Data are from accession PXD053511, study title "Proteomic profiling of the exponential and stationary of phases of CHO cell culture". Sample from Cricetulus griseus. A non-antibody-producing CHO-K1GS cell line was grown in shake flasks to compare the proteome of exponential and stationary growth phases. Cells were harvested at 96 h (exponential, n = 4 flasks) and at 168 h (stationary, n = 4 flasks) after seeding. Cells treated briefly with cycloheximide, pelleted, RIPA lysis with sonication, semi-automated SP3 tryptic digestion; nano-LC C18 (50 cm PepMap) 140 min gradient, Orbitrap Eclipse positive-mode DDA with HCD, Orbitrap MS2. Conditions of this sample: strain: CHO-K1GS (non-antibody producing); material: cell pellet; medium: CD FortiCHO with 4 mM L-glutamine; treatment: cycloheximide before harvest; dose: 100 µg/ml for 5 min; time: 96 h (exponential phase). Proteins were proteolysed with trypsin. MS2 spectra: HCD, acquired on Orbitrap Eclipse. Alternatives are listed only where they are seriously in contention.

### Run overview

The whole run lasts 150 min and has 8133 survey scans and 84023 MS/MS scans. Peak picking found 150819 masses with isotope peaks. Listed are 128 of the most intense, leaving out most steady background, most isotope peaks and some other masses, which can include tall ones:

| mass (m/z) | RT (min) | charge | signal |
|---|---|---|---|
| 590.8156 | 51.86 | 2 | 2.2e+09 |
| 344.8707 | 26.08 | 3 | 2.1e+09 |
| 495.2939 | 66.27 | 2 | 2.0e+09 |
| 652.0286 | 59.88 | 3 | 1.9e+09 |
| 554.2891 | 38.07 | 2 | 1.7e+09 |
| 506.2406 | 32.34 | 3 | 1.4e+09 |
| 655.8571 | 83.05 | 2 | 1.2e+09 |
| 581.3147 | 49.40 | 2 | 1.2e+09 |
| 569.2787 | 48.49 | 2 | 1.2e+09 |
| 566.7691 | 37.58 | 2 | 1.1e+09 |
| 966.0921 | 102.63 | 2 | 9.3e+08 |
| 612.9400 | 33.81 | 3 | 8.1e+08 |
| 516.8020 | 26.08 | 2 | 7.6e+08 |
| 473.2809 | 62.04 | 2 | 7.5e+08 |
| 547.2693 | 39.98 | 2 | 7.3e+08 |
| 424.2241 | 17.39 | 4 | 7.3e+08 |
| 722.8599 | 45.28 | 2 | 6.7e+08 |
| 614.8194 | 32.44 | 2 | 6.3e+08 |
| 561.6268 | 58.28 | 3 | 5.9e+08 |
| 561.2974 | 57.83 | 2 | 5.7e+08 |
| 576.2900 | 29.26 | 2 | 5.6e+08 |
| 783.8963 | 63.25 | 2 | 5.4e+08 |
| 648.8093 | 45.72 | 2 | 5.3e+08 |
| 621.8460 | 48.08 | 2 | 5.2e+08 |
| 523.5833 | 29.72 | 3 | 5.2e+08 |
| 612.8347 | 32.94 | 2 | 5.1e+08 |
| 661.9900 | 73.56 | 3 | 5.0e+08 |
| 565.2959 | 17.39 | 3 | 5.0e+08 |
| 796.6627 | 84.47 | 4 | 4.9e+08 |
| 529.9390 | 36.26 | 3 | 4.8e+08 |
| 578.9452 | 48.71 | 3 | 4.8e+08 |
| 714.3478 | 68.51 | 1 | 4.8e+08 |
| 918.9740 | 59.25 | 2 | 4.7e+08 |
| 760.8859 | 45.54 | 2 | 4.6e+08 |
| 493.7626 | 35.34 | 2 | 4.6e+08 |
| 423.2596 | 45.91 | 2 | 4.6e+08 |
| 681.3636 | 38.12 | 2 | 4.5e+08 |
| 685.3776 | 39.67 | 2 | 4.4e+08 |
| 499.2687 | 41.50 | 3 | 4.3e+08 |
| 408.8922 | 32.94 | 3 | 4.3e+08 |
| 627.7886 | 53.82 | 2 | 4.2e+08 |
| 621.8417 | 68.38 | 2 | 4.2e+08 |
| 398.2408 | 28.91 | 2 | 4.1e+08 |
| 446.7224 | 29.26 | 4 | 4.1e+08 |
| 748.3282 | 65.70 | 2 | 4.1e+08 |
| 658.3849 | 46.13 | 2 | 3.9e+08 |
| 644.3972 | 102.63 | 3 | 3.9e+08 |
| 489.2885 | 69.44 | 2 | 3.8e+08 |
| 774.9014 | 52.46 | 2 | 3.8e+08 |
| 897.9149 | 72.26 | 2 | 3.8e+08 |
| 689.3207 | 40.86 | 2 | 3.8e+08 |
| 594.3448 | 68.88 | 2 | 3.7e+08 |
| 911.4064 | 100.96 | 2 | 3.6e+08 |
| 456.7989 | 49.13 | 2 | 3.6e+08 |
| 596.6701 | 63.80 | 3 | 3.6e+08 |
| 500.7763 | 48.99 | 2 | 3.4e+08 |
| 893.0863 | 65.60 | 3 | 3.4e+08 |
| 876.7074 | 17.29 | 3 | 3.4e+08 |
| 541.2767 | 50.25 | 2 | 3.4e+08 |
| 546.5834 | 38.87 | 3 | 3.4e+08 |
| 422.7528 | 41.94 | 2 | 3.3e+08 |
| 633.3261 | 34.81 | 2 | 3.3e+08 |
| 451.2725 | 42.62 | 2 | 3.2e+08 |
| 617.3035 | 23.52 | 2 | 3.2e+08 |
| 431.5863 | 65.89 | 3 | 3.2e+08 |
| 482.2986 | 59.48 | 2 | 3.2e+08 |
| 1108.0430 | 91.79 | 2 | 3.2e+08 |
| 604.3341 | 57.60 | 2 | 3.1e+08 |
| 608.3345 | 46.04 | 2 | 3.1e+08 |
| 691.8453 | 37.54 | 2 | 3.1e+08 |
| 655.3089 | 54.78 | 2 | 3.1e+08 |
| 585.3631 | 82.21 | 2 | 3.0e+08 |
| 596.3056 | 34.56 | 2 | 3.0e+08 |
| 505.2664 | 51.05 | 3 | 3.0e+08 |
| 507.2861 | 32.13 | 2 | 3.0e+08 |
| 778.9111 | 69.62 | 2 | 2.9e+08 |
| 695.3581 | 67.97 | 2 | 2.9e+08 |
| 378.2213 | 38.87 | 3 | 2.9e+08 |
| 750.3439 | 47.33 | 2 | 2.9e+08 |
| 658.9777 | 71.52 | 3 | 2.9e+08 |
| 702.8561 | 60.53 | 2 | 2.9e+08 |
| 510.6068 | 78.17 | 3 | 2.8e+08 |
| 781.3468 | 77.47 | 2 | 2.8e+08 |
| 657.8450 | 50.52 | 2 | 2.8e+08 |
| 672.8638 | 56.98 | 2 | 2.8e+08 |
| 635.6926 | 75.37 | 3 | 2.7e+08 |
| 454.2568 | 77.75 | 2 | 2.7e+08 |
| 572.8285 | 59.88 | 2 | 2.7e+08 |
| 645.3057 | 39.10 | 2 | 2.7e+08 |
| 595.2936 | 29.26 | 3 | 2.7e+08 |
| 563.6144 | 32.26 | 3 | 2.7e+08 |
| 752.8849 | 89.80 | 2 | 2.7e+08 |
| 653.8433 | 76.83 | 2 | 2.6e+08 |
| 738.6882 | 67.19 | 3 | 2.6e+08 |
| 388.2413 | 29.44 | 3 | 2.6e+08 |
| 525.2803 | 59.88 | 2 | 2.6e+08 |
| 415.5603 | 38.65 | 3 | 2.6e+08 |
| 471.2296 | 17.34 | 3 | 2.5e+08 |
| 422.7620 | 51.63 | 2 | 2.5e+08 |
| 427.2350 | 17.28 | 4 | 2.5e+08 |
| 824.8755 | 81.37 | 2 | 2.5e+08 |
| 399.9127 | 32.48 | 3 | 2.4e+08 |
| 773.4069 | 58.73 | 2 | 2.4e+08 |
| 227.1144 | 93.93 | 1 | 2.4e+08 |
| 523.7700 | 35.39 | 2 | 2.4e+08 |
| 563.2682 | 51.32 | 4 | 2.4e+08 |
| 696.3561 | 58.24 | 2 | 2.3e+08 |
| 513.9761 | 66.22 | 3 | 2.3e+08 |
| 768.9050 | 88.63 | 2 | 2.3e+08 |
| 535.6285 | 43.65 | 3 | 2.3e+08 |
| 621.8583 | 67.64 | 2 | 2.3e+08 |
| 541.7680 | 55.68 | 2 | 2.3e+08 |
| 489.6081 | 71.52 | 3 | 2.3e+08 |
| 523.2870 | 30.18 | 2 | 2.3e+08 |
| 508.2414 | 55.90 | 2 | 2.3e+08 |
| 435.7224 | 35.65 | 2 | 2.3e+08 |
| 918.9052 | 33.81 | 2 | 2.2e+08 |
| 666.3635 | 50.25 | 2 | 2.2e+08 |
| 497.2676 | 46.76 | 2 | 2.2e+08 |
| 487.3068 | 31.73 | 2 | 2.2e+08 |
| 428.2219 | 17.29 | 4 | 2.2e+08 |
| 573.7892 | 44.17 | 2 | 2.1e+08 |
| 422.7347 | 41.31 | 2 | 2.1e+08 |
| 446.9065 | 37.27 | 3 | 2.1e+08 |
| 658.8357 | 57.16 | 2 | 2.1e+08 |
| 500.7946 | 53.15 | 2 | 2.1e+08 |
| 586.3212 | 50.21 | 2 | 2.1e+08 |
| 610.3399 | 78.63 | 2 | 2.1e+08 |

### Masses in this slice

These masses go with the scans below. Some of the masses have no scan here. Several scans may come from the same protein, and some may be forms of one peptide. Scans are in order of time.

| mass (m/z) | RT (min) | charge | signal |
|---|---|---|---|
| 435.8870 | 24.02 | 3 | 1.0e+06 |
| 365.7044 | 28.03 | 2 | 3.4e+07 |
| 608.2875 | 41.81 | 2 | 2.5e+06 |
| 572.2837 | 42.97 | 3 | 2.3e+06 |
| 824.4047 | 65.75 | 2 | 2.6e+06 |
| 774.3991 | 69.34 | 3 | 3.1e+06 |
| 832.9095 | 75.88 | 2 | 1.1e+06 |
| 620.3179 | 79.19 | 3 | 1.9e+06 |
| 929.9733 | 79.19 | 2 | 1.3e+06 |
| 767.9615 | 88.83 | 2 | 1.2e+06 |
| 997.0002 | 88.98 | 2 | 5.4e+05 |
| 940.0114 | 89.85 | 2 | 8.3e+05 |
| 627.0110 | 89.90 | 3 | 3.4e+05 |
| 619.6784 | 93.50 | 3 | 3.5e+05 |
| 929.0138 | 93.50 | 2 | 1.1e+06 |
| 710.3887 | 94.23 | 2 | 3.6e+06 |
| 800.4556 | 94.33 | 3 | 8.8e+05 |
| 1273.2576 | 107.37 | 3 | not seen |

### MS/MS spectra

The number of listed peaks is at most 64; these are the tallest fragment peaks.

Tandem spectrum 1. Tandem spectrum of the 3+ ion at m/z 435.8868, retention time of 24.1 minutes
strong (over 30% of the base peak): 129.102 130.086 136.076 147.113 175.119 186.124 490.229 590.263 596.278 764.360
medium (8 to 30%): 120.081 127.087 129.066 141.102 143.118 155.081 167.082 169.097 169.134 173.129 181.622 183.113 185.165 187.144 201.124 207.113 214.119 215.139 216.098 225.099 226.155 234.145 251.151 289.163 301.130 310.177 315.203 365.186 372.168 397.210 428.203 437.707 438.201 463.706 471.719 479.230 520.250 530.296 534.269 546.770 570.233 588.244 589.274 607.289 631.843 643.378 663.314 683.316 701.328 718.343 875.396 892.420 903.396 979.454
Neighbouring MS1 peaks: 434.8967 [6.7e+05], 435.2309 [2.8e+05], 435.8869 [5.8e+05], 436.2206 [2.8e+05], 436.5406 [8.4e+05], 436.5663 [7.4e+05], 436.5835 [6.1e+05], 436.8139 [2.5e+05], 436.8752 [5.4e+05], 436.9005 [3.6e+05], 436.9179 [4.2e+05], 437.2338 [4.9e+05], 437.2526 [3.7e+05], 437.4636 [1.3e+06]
Sequences that fit:
* NVISQTEHSYK [0.99]
Protein: Exostosin-like 3 (Extl3, A0A9J7F2J4)
Fragment ions:
129.102: y1-H2O
130.086: y1-NH3
136.076: imm. Y
147.113: y1
186.124: a2
214.119: b2
310.177: y2
397.210: y3
437.707: y7-H2O++
438.201: y7-NH3++
490.229: y8++
534.269: y4
546.770: y9++
663.314: y5
764.360: y6
875.396: y7-NH3
892.420: y7
979.454: y8
Likely co-fragmented peptide: YHAESLQNMSK (3+, m/z 436.54): y2 234.145, b2 301.130, y3 365.186, b3 372.168, y4 479.230, b5 588.244, y5 607.289, b6 701.328

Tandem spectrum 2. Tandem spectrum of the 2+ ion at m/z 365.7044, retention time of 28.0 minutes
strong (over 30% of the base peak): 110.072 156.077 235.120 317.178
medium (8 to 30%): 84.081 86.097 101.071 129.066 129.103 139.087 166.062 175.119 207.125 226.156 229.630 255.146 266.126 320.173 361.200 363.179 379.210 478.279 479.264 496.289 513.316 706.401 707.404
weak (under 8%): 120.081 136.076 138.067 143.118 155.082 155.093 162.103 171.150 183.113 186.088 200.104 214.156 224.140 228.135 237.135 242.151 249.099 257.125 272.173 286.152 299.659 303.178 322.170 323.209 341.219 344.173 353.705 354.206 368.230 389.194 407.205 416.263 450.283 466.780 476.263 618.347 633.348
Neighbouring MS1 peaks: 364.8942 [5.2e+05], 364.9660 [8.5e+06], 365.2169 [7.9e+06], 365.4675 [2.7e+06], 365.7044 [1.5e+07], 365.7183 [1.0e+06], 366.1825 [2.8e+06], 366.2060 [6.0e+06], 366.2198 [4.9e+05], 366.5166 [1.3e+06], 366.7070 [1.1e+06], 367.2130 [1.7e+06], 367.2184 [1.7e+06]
Sequences that fit:
* GAAGIWR [0.40]
Protein: Uncharacterized protein (I79_006748, G3H8P0), if the peptide is right
Fragment ions:
86.097: imm. L/I
101.071: a2
129.066: b2
175.119: y1
200.104: b3
257.125: b4
344.173: y2-NH3
361.200: y2

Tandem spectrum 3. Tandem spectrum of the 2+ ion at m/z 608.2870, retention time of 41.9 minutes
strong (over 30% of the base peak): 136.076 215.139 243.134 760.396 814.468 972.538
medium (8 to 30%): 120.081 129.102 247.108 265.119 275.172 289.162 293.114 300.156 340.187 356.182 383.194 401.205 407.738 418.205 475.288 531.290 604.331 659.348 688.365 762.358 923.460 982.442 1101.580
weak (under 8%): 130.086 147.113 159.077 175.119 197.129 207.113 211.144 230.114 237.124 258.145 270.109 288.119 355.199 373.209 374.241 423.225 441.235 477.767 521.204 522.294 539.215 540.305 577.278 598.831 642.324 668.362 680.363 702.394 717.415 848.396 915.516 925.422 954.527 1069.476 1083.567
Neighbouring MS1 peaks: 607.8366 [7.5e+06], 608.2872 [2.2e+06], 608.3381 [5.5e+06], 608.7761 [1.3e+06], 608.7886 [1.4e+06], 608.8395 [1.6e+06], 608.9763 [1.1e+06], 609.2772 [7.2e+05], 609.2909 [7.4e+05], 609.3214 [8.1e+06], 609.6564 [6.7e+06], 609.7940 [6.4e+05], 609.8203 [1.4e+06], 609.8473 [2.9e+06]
Sequences that fit:
* EYYTQLEGGR [0.99]
Protein: AT hook containing transcription factor 1 (Ahctf1, A0A8C2MCJ9)
Fragment ions:
136.076: imm. Y
175.119: y1
265.119: a2
289.162: y3
293.114: b2
418.205: y4
531.290: y5
539.215: b4-H2O
642.324: y6-NH3
659.348: y6
760.396: y7
923.460: y8
Likely co-fragmented peptide: IEGTPLETVQK (2+, m/z 607.84): y1 147.113, b2 243.134, y2 275.172, b3 300.156, y3 374.241, b4 401.205, y4 475.288, y5 604.331, y6 717.415, y7 814.468, y8 915.516, y9 972.538, y10 1101.580

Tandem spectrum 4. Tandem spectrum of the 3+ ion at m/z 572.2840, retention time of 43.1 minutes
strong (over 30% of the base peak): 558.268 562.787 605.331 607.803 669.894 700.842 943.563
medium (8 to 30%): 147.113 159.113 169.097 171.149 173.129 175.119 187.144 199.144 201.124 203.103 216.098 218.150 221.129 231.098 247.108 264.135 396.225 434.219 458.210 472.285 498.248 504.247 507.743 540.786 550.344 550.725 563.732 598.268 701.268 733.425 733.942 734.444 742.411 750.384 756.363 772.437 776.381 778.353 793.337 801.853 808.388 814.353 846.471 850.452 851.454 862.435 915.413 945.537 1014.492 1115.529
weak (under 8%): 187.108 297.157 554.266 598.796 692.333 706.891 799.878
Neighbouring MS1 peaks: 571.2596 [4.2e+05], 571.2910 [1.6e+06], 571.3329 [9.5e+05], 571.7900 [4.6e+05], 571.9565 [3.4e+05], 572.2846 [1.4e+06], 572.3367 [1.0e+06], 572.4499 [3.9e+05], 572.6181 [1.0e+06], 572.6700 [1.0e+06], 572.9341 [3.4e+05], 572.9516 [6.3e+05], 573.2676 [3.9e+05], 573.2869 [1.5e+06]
Sequences that fit:
* VSQWVTVHTQDVC(+57.02)R [0.99]
Protein: tRNA (adenine(58)-N(1))-methyltransferase catalytic subunit TRMT61A (Trmt61a, G3H378)
Fragment ions:
159.113: a2
169.097: b2-H2O
175.119: y1
187.108: b2
297.157: b3-H2O
434.219: y3
458.210: y7++
507.743: y8++
558.268: y9++
598.796: y10-H2O++
607.803: y10++
692.333: y11-NH3++
700.842: y11++
756.363: y12-NH3++
778.353: y6
799.878: y13-NH3++
808.388: y13++
915.413: y7
1115.529: y9

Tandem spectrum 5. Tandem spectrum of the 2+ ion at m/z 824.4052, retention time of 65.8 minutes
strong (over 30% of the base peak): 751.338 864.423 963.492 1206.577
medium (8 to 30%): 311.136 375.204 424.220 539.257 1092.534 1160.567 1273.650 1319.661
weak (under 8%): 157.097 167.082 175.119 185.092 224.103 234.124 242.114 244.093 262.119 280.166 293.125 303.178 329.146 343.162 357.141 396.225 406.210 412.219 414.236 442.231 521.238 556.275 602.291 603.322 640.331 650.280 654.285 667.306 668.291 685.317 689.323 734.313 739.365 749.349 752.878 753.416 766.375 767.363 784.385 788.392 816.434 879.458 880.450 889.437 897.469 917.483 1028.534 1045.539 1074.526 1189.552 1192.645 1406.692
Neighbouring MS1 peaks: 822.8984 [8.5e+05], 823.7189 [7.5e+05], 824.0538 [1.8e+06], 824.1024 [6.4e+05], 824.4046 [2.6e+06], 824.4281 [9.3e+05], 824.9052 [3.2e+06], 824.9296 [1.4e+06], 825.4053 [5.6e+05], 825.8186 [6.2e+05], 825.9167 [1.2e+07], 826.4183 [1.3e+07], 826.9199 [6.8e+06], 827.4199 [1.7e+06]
Sequences that fit:
* SGPSLNEVIPDSYNR [0.99]
Protein: AT hook containing transcription factor 1 (Ahctf1, A0A8C2MCJ9)
Fragment ions:
157.097: int PS-CO
167.082: int PS-H2O
175.119: y1
185.092: int PS
224.103: b3-H2O
242.114: b3
244.093: int NE
311.136: b4-H2O
329.146: b4
343.162: int NEV
412.219: int PSLN
414.236: a5
424.220: b5-H2O
442.231: b5
539.257: y4
556.275: b6
640.331: int PSLNEV
654.285: y5
667.306: b7-H2O
668.291: b7-NH3
685.317: b7
734.313: y6-NH3
751.338: y6
766.375: b8-H2O
767.363: b8-NH3
784.385: b8
864.423: y7
879.458: b9-H2O
880.450: b9-NH3
897.469: b9
963.492: y8
1074.526: y9-H2O
1092.534: y9
1189.552: y10-NH3
1206.577: y10
1319.661: y11
1406.692: y12
Likely co-fragmented peptide: AGVSC(+57.02)C(+57.02)ELAEKDFLTVSPSDQR (3+, m/z 823.72): y2 303.178, y5 602.291, y6 689.323, y7 788.392, y8 889.437

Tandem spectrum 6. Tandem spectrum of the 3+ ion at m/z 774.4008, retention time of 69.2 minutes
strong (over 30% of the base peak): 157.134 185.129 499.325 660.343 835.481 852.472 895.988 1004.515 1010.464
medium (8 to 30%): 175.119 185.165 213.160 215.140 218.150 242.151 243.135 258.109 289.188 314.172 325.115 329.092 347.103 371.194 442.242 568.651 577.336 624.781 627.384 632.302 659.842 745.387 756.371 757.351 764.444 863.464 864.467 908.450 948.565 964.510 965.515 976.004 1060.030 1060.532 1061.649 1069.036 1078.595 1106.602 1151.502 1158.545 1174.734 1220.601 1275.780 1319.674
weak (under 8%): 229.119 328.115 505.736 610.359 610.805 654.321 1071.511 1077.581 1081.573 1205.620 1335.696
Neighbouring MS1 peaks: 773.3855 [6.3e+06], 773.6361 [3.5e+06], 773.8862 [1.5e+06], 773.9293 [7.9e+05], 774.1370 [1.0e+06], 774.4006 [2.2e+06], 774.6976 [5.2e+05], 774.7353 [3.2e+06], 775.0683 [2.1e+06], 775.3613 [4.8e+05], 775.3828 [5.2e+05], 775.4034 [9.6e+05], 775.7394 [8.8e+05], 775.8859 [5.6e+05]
Sequences that fit:
* ALEGC(+57.02)SPDDTTILLAHQPLAAK [0.99]
Protein: Transmembrane protein with metallophosphoesterase domain (Tmppe, G3H2P2)
Fragment ions:
157.134: a2
185.129: b2
215.140: int TI
218.150: y2
243.135: int LE
289.188: y3
314.172: b3
328.115: int PDD
329.092: int EGC(+57.02)-H2O
347.103: int EGC(+57.02)
371.194: b4
499.325: y5
610.359: y6-NH3
627.384: y6
764.444: y7
835.481: y8
852.472: y16++
895.988: y17++
948.565: y9
976.004: y18++
1004.515: y19++
1060.030: y20-H2O++
1060.532: y20-NH3++
1061.649: y10
1069.036: y20++
1174.734: y11
1275.780: y12

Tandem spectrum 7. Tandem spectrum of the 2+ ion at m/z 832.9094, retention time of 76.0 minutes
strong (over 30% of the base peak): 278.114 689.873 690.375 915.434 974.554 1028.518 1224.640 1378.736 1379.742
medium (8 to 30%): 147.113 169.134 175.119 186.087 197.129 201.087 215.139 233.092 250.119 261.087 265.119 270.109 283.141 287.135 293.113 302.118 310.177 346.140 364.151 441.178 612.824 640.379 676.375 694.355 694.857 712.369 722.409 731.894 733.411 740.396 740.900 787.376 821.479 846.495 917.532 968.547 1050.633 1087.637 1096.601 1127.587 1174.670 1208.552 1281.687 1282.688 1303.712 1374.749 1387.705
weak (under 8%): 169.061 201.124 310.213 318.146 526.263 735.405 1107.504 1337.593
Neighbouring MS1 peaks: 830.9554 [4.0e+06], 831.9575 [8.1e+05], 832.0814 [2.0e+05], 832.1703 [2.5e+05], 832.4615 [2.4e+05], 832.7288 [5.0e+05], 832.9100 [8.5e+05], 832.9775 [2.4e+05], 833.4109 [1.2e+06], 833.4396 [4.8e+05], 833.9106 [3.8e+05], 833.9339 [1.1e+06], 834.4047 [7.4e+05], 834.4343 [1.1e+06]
Sequences that fit:
* YNYPVIQNFYTSR [0.99]
Protein: AT hook containing transcription factor 1 (Ahctf1, A0A8C2MCJ9)
Fragment ions:
175.119: y1
250.119: a2
261.087: b2-NH3
278.114: b2
310.213: int PVI
441.178: b3
526.263: y4
612.824: y10++
694.355: y11++
694.857: y11++ isotope
787.376: y6
915.434: y7
1028.518: y8
1127.587: y9
1224.640: y10
1387.705: y11

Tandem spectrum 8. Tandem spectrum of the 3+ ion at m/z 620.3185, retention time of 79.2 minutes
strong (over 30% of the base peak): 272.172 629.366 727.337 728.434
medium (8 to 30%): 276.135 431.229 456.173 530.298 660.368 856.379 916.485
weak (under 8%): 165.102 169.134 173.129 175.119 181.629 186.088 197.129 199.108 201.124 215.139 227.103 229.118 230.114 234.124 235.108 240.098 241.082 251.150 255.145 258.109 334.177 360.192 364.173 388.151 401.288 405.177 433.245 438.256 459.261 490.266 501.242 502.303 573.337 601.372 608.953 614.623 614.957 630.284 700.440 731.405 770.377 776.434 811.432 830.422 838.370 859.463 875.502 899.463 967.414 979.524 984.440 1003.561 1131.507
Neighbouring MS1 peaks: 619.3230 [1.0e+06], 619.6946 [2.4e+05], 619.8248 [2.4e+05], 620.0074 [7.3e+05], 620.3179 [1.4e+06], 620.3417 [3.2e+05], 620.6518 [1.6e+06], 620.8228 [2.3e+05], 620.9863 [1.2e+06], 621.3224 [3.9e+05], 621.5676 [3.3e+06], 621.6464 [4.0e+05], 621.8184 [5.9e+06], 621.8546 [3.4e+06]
Sequences that fit:
* VPVYAVVFQEPENDPR [0.98]
Protein: AT hook containing transcription factor 1 (Ahctf1, A0A8C2MCJ9)
Fragment ions:
169.134: a2
175.119: y1
197.129: b2
199.108: int EP-CO
227.103: int EP
230.114: int QE-CO
235.108: int YA
240.098: int QE-H2O
255.145: y2-NH3
258.109: int QE
272.172: y2
276.135: int FQ
334.177: int VYA
360.192: int PVY
364.173: y6++
405.177: int FQE
431.229: int PVYA
433.245: int VYAV
456.173: int PEND
459.261: b4
501.242: y4
502.303: a5
530.298: b5
601.372: a6
629.366: b6
630.284: y5
700.440: a7
727.337: y6
728.434: b7
838.370: y7-H2O
856.379: y7
875.502: b8
967.414: y8-NH3
984.440: y8
1003.561: b9
1131.507: y9

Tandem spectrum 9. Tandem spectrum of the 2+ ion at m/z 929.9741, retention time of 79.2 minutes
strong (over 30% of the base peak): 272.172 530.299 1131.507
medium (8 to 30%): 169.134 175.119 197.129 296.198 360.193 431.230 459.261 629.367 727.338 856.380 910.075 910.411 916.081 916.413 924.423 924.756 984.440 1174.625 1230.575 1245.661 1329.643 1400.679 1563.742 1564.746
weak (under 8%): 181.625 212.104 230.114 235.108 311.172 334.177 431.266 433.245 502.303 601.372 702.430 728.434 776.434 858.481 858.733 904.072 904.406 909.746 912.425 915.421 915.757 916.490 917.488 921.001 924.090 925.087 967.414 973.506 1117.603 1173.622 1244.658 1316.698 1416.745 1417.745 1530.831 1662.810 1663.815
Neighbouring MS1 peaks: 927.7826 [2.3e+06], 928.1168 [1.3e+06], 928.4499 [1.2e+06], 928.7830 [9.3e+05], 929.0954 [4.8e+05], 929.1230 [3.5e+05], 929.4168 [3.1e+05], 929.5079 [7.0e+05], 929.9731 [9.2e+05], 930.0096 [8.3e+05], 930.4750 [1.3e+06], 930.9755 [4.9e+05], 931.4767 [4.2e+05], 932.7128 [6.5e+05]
The same neutral mass as scan 8, at another charge and at about the same time. Recurring here: that scan's b6, b7, y1, y2, y6, y7, y8 and y9.
Sequences that fit:
* VPVYAVVFQEPENDPR [0.99]
Protein: AT hook containing transcription factor 1 (Ahctf1, A0A8C2MCJ9)
Fragment ions:
169.134: a2
175.119: y1
197.129: b2
235.108: int YA
272.172: y2
296.198: b3
334.177: int VYA
360.193: int PVY
431.230: int PVYA
431.266: a4
433.245: int VYAV
459.261: b4
502.303: a5
530.299: b5
601.372: a6
629.367: b6
727.338: y6
728.434: b7
856.380: y7
967.414: y8-NH3
984.440: y8
1131.507: y9
1230.575: y10
1329.643: y11
1400.679: y12
1563.742: y13
1564.746: y13 isotope
1662.810: y14
1663.815: y14 isotope

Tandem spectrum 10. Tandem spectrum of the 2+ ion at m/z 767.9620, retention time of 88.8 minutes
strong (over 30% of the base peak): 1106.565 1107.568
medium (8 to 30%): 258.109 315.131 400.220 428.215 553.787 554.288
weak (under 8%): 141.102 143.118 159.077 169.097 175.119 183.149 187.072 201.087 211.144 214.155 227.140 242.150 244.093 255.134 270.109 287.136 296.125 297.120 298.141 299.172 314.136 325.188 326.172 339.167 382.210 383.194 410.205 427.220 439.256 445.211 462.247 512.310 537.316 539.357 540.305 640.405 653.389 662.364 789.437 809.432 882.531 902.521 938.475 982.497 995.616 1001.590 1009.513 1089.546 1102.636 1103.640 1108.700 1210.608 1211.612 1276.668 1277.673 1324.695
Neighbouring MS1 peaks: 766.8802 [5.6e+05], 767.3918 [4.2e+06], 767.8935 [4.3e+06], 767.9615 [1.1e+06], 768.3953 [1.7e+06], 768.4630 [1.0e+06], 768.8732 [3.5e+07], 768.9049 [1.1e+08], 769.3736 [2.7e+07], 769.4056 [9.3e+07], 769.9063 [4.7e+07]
Sequences that fit:
* PSELLLLETPPVVK [0.80]
Protein: AT hook containing transcription factor 1 (Ahctf1, A0A8C2MCJ9), if the peptide is right
Fragment ions:
296.125: b3-H2O
314.136: b3
427.220: b4
512.310: a5
539.357: y5
540.305: b5
640.405: y6
653.389: b6
882.531: y8
995.616: y9
1108.700: y10

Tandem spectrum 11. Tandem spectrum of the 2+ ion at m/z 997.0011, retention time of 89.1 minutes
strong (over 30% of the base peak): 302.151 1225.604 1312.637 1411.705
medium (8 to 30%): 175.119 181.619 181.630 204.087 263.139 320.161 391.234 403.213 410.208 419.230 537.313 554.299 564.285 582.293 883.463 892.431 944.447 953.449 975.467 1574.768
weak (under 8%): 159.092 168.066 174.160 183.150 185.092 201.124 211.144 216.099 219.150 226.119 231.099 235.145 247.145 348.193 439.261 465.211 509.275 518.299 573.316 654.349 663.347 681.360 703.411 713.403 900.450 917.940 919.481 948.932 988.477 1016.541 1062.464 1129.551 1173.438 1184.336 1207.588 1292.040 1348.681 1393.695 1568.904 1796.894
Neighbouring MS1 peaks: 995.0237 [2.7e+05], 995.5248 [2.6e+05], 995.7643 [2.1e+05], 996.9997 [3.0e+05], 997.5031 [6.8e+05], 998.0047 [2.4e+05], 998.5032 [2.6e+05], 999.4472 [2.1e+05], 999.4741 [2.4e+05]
Sequences that fit:
* ATFVYVSPGTAYYGIPMR [0.90]
Protein: Transmembrane protein with metallophosphoesterase domain (Tmppe, G3H2P2)
Fragment ions:
175.119: y1
183.150: int IP-CO
185.092: int SP
211.144: int IP
219.150: int FV-CO
235.145: int VY-CO
247.145: int FV
263.139: int VY
302.151: b3-H2O
320.161: b3
348.193: int TFV
391.234: a4
403.213: y3
410.208: int FVY
419.230: b4
509.275: int FVYV
554.299: a5
564.285: b5-H2O
573.316: y5
582.293: b5
663.347: b6-H2O
681.360: b6
953.449: y8-NH3
988.477: precursor-NH3++
1207.588: y11-H2O
1225.604: y11
1312.637: y12
1393.695: y13-H2O
1411.705: y13
1574.768: y14

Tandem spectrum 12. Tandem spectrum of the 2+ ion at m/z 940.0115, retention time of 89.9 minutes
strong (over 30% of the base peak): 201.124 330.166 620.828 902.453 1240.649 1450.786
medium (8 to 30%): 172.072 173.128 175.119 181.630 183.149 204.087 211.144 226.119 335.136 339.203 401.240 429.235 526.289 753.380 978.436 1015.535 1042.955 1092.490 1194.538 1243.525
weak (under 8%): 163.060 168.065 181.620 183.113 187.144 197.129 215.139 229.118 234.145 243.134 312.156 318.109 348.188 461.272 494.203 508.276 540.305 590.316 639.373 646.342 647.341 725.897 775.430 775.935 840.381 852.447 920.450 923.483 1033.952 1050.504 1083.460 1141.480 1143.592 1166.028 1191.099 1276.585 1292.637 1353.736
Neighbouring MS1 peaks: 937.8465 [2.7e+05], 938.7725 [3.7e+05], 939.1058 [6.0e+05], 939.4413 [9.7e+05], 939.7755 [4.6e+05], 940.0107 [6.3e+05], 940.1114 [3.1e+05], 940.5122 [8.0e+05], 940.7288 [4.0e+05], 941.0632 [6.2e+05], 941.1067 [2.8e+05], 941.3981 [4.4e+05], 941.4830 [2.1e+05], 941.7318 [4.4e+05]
Sequences that fit:
* TVEVPIPQLPASMNNLR [0.99]
Protein: Transmembrane protein with metallophosphoesterase domain (Tmppe, G3H2P2)
Fragment ions:
173.128: a2
175.119: y1
183.113: b2-H2O
183.149: int PI-CO
197.129: int VP
201.124: b2
211.144: int PI
226.119: int PQ
229.118: int VE
312.156: b3-H2O
330.166: b3
339.203: int IPQ
401.240: a4
429.235: b4
508.276: y9++
526.289: b5
620.828: y11++
639.373: b6
725.897: y13++
775.430: y14++
775.935: y14++ isotope
902.453: y8
1015.535: y9
1143.592: y10
1240.649: y11
1353.736: y12
1450.786: y13

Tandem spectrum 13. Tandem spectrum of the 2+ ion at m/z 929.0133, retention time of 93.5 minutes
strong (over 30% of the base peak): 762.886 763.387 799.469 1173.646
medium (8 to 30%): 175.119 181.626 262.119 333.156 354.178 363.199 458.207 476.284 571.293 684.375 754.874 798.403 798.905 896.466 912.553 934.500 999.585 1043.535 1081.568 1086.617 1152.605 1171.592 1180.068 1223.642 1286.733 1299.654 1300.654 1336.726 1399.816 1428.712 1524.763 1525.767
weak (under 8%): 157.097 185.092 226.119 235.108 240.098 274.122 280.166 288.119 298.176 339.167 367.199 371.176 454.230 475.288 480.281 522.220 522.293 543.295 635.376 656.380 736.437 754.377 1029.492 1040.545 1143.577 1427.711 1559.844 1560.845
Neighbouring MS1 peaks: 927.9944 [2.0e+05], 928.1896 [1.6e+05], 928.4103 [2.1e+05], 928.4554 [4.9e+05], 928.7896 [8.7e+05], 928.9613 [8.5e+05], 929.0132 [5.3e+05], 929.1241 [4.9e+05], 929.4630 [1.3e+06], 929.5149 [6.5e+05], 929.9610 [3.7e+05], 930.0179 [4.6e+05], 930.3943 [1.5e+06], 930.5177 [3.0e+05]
Sequences that fit:
* SPLC(+57.02)LLSSSLPLNSQLK [0.99]
Protein: AT hook containing transcription factor 1 (Ahctf1, A0A8C2MCJ9)
Fragment ions:
157.097: a2
185.092: b2
280.166: b3-H2O
298.176: b3
371.176: int PLC(+57.02)
458.207: b4
475.288: y4
543.295: a5
571.293: b5
656.380: a6
684.375: b6
799.469: y7
912.553: y8
999.585: y9
1040.545: b10-H2O
1086.617: y10
1173.646: y11
1286.733: y12
1399.816: y13
1559.844: y14
1560.845: y14 isotope
Likely co-fragmented peptide: AYSEALAAFGNGALFVEK (2+, m/z 929.48): b2 235.108, b5 522.220, y4 522.293, y5 635.376, y9 934.500, y10 1081.568, y11 1152.605, y12 1223.642, y13 1336.726

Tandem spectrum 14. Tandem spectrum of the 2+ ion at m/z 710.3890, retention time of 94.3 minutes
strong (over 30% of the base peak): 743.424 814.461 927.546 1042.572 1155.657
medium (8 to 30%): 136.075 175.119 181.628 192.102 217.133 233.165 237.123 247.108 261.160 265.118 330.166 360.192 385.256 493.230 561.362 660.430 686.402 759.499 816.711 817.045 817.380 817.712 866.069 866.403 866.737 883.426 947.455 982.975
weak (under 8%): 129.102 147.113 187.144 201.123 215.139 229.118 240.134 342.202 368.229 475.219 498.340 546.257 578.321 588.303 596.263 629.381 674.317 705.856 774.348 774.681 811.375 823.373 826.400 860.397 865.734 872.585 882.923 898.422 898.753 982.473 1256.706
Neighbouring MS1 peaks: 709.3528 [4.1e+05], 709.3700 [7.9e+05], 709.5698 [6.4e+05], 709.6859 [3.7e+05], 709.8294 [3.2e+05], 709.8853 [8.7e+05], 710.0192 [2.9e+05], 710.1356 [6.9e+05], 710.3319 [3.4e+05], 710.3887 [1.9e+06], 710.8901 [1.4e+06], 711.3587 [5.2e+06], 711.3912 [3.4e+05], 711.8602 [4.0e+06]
Sequences that fit:
* YTLDLAGGMLPLR [0.99]
Protein: AT hook containing transcription factor 1 (Ahctf1, A0A8C2MCJ9)
Fragment ions:
136.075: imm. Y
175.119: y1
187.144: int TL-CO
201.123: int LD-CO
215.139: int TL
229.118: int LD
237.123: a2
247.108: b2-H2O
265.118: b2
330.166: int TLD
342.202: int LDL
360.192: b3-H2O
368.229: y3-NH3
385.256: y3
475.219: b4-H2O
493.230: b4
498.340: y4
588.303: b5-H2O
629.381: y5
686.402: y6
743.424: y7
814.461: y8
927.546: y9
1042.572: y10
1155.657: y11
1256.706: y12
Likely co-fragmented peptide: LFLNEDDKPHNPMVNAGAIVVTSLIK (4+, m/z 709.63): y1 147.113, b2 261.160, y5 561.362, y6 660.430, y7 759.499, y8 872.585

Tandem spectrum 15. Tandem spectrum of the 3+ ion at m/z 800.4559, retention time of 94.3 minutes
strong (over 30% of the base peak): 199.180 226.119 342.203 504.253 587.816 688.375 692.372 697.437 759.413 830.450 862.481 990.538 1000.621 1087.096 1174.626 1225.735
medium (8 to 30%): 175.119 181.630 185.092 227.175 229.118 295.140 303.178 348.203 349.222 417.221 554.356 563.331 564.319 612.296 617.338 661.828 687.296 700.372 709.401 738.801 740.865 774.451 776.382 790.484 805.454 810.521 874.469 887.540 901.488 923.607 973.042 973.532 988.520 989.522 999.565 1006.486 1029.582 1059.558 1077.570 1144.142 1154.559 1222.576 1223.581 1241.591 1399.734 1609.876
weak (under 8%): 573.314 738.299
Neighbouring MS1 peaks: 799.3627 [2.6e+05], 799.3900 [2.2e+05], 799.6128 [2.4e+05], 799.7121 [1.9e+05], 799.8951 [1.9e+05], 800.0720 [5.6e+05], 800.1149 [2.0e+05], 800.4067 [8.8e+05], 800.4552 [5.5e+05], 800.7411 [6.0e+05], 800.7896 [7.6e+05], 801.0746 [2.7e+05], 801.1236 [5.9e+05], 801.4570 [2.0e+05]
Sequences that fit:
* LLDLVVHPIPQPSQGLEFIQR [0.99]
Protein: AT hook containing transcription factor 1 (Ahctf1, A0A8C2MCJ9)
Fragment ions:
175.119: y1
185.092: int PS
199.180: a2
226.119: int PQ
227.175: b2
229.118: int LD
303.178: y2
342.203: b3
348.203: int HPI
554.356: b5
563.331: y4
587.816: y10++
612.296: int PSQGLE
692.372: y5
700.372: y12++
790.484: b7
805.454: y6
862.481: y7
887.540: b8
973.042: y17++
990.538: y8
1000.621: b9
1029.582: y18++
1059.558: y9-H2O
1077.570: y9
1087.096: y19++
1174.626: y10
1225.735: b11
1399.734: y12
1609.876: y14
Likely co-fragmented peptide: KNFESLSEAFSVASAAAALSQNR (3+, m/z 800.07): y3 417.221, y4 504.253, y5 617.338, y6 688.375, y7 759.413, y8 830.450, y9 901.488, y10 988.520, b9 1006.486

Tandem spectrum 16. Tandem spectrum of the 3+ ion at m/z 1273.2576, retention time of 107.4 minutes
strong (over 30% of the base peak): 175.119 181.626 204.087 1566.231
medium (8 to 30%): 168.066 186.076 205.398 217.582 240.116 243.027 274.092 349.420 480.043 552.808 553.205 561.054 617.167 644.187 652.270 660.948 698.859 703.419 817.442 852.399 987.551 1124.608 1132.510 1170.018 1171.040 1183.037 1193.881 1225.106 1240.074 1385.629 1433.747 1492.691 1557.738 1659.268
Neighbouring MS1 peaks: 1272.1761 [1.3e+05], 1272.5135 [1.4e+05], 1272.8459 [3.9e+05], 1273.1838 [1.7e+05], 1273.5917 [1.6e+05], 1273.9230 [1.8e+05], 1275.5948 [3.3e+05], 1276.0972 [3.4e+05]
Sequences that fit: no reliable match

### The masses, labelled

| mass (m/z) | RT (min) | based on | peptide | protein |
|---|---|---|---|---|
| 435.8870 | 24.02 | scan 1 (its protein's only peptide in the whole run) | NVISQTEHSYK | Extl3 (rests on one peptide) |
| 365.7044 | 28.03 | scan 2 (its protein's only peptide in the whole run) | GAAGIWR (only a guess) | Uncharacterized protein (G3H8P0), if the peptide is right (rests on one peptide) |
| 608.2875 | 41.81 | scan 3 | EYYTQLEGGR | Ahctf1 |
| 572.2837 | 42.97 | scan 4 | VSQWVTVHTQDVC(+57.02)R | Trmt61a |
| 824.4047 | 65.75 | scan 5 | SGPSLNEVIPDSYNR | Ahctf1 |
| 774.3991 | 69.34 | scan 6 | ALEGC(+57.02)SPDDTTILLAHQPLAAK | Tmppe |
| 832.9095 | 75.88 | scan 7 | YNYPVIQNFYTSR | Ahctf1 |
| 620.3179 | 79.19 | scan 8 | VPVYAVVFQEPENDPR | Ahctf1 |
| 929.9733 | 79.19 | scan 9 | VPVYAVVFQEPENDPR | Ahctf1 |
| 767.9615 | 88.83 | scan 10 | PSELLLLETPPVVK (uncertain) | Ahctf1, if the peptide is right |
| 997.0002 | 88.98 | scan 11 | ATFVYVSPGTAYYGIPMR | Tmppe |
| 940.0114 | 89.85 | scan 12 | TVEVPIPQLPASMNNLR | Tmppe |
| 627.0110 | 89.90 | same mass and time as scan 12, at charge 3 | TVEVPIPQLPASMNNLR | Tmppe |
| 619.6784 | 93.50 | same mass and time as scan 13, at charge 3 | SPLC(+57.02)LLSSSLPLNSQLK | Ahctf1 |
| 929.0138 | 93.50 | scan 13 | SPLC(+57.02)LLSSSLPLNSQLK | Ahctf1 |
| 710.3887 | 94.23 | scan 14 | YTLDLAGGMLPLR | Ahctf1 |
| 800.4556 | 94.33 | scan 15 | LLDLVVHPIPQPSQGLEFIQR | Ahctf1 |
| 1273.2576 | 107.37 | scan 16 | unassigned | - |

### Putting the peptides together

- Scans 3, 5, 7, 8, 9, 13, 14 and 15: 7 peptides of AT hook containing transcription factor 1 (Ahctf1, A0A8C2MCJ9). These scans cover residues 255-280, 331-343, 506-520, 694-706, 1117-1137 and 1142-1158 of its 2241 residues. Scan 10 may belong here too.
- Scans 6, 11 and 12: 3 peptides of Transmembrane protein with metallophosphoesterase domain (Tmppe, G3H2P2). These scans cover residues 192-208, 348-369 and 414-431 of its 447 residues.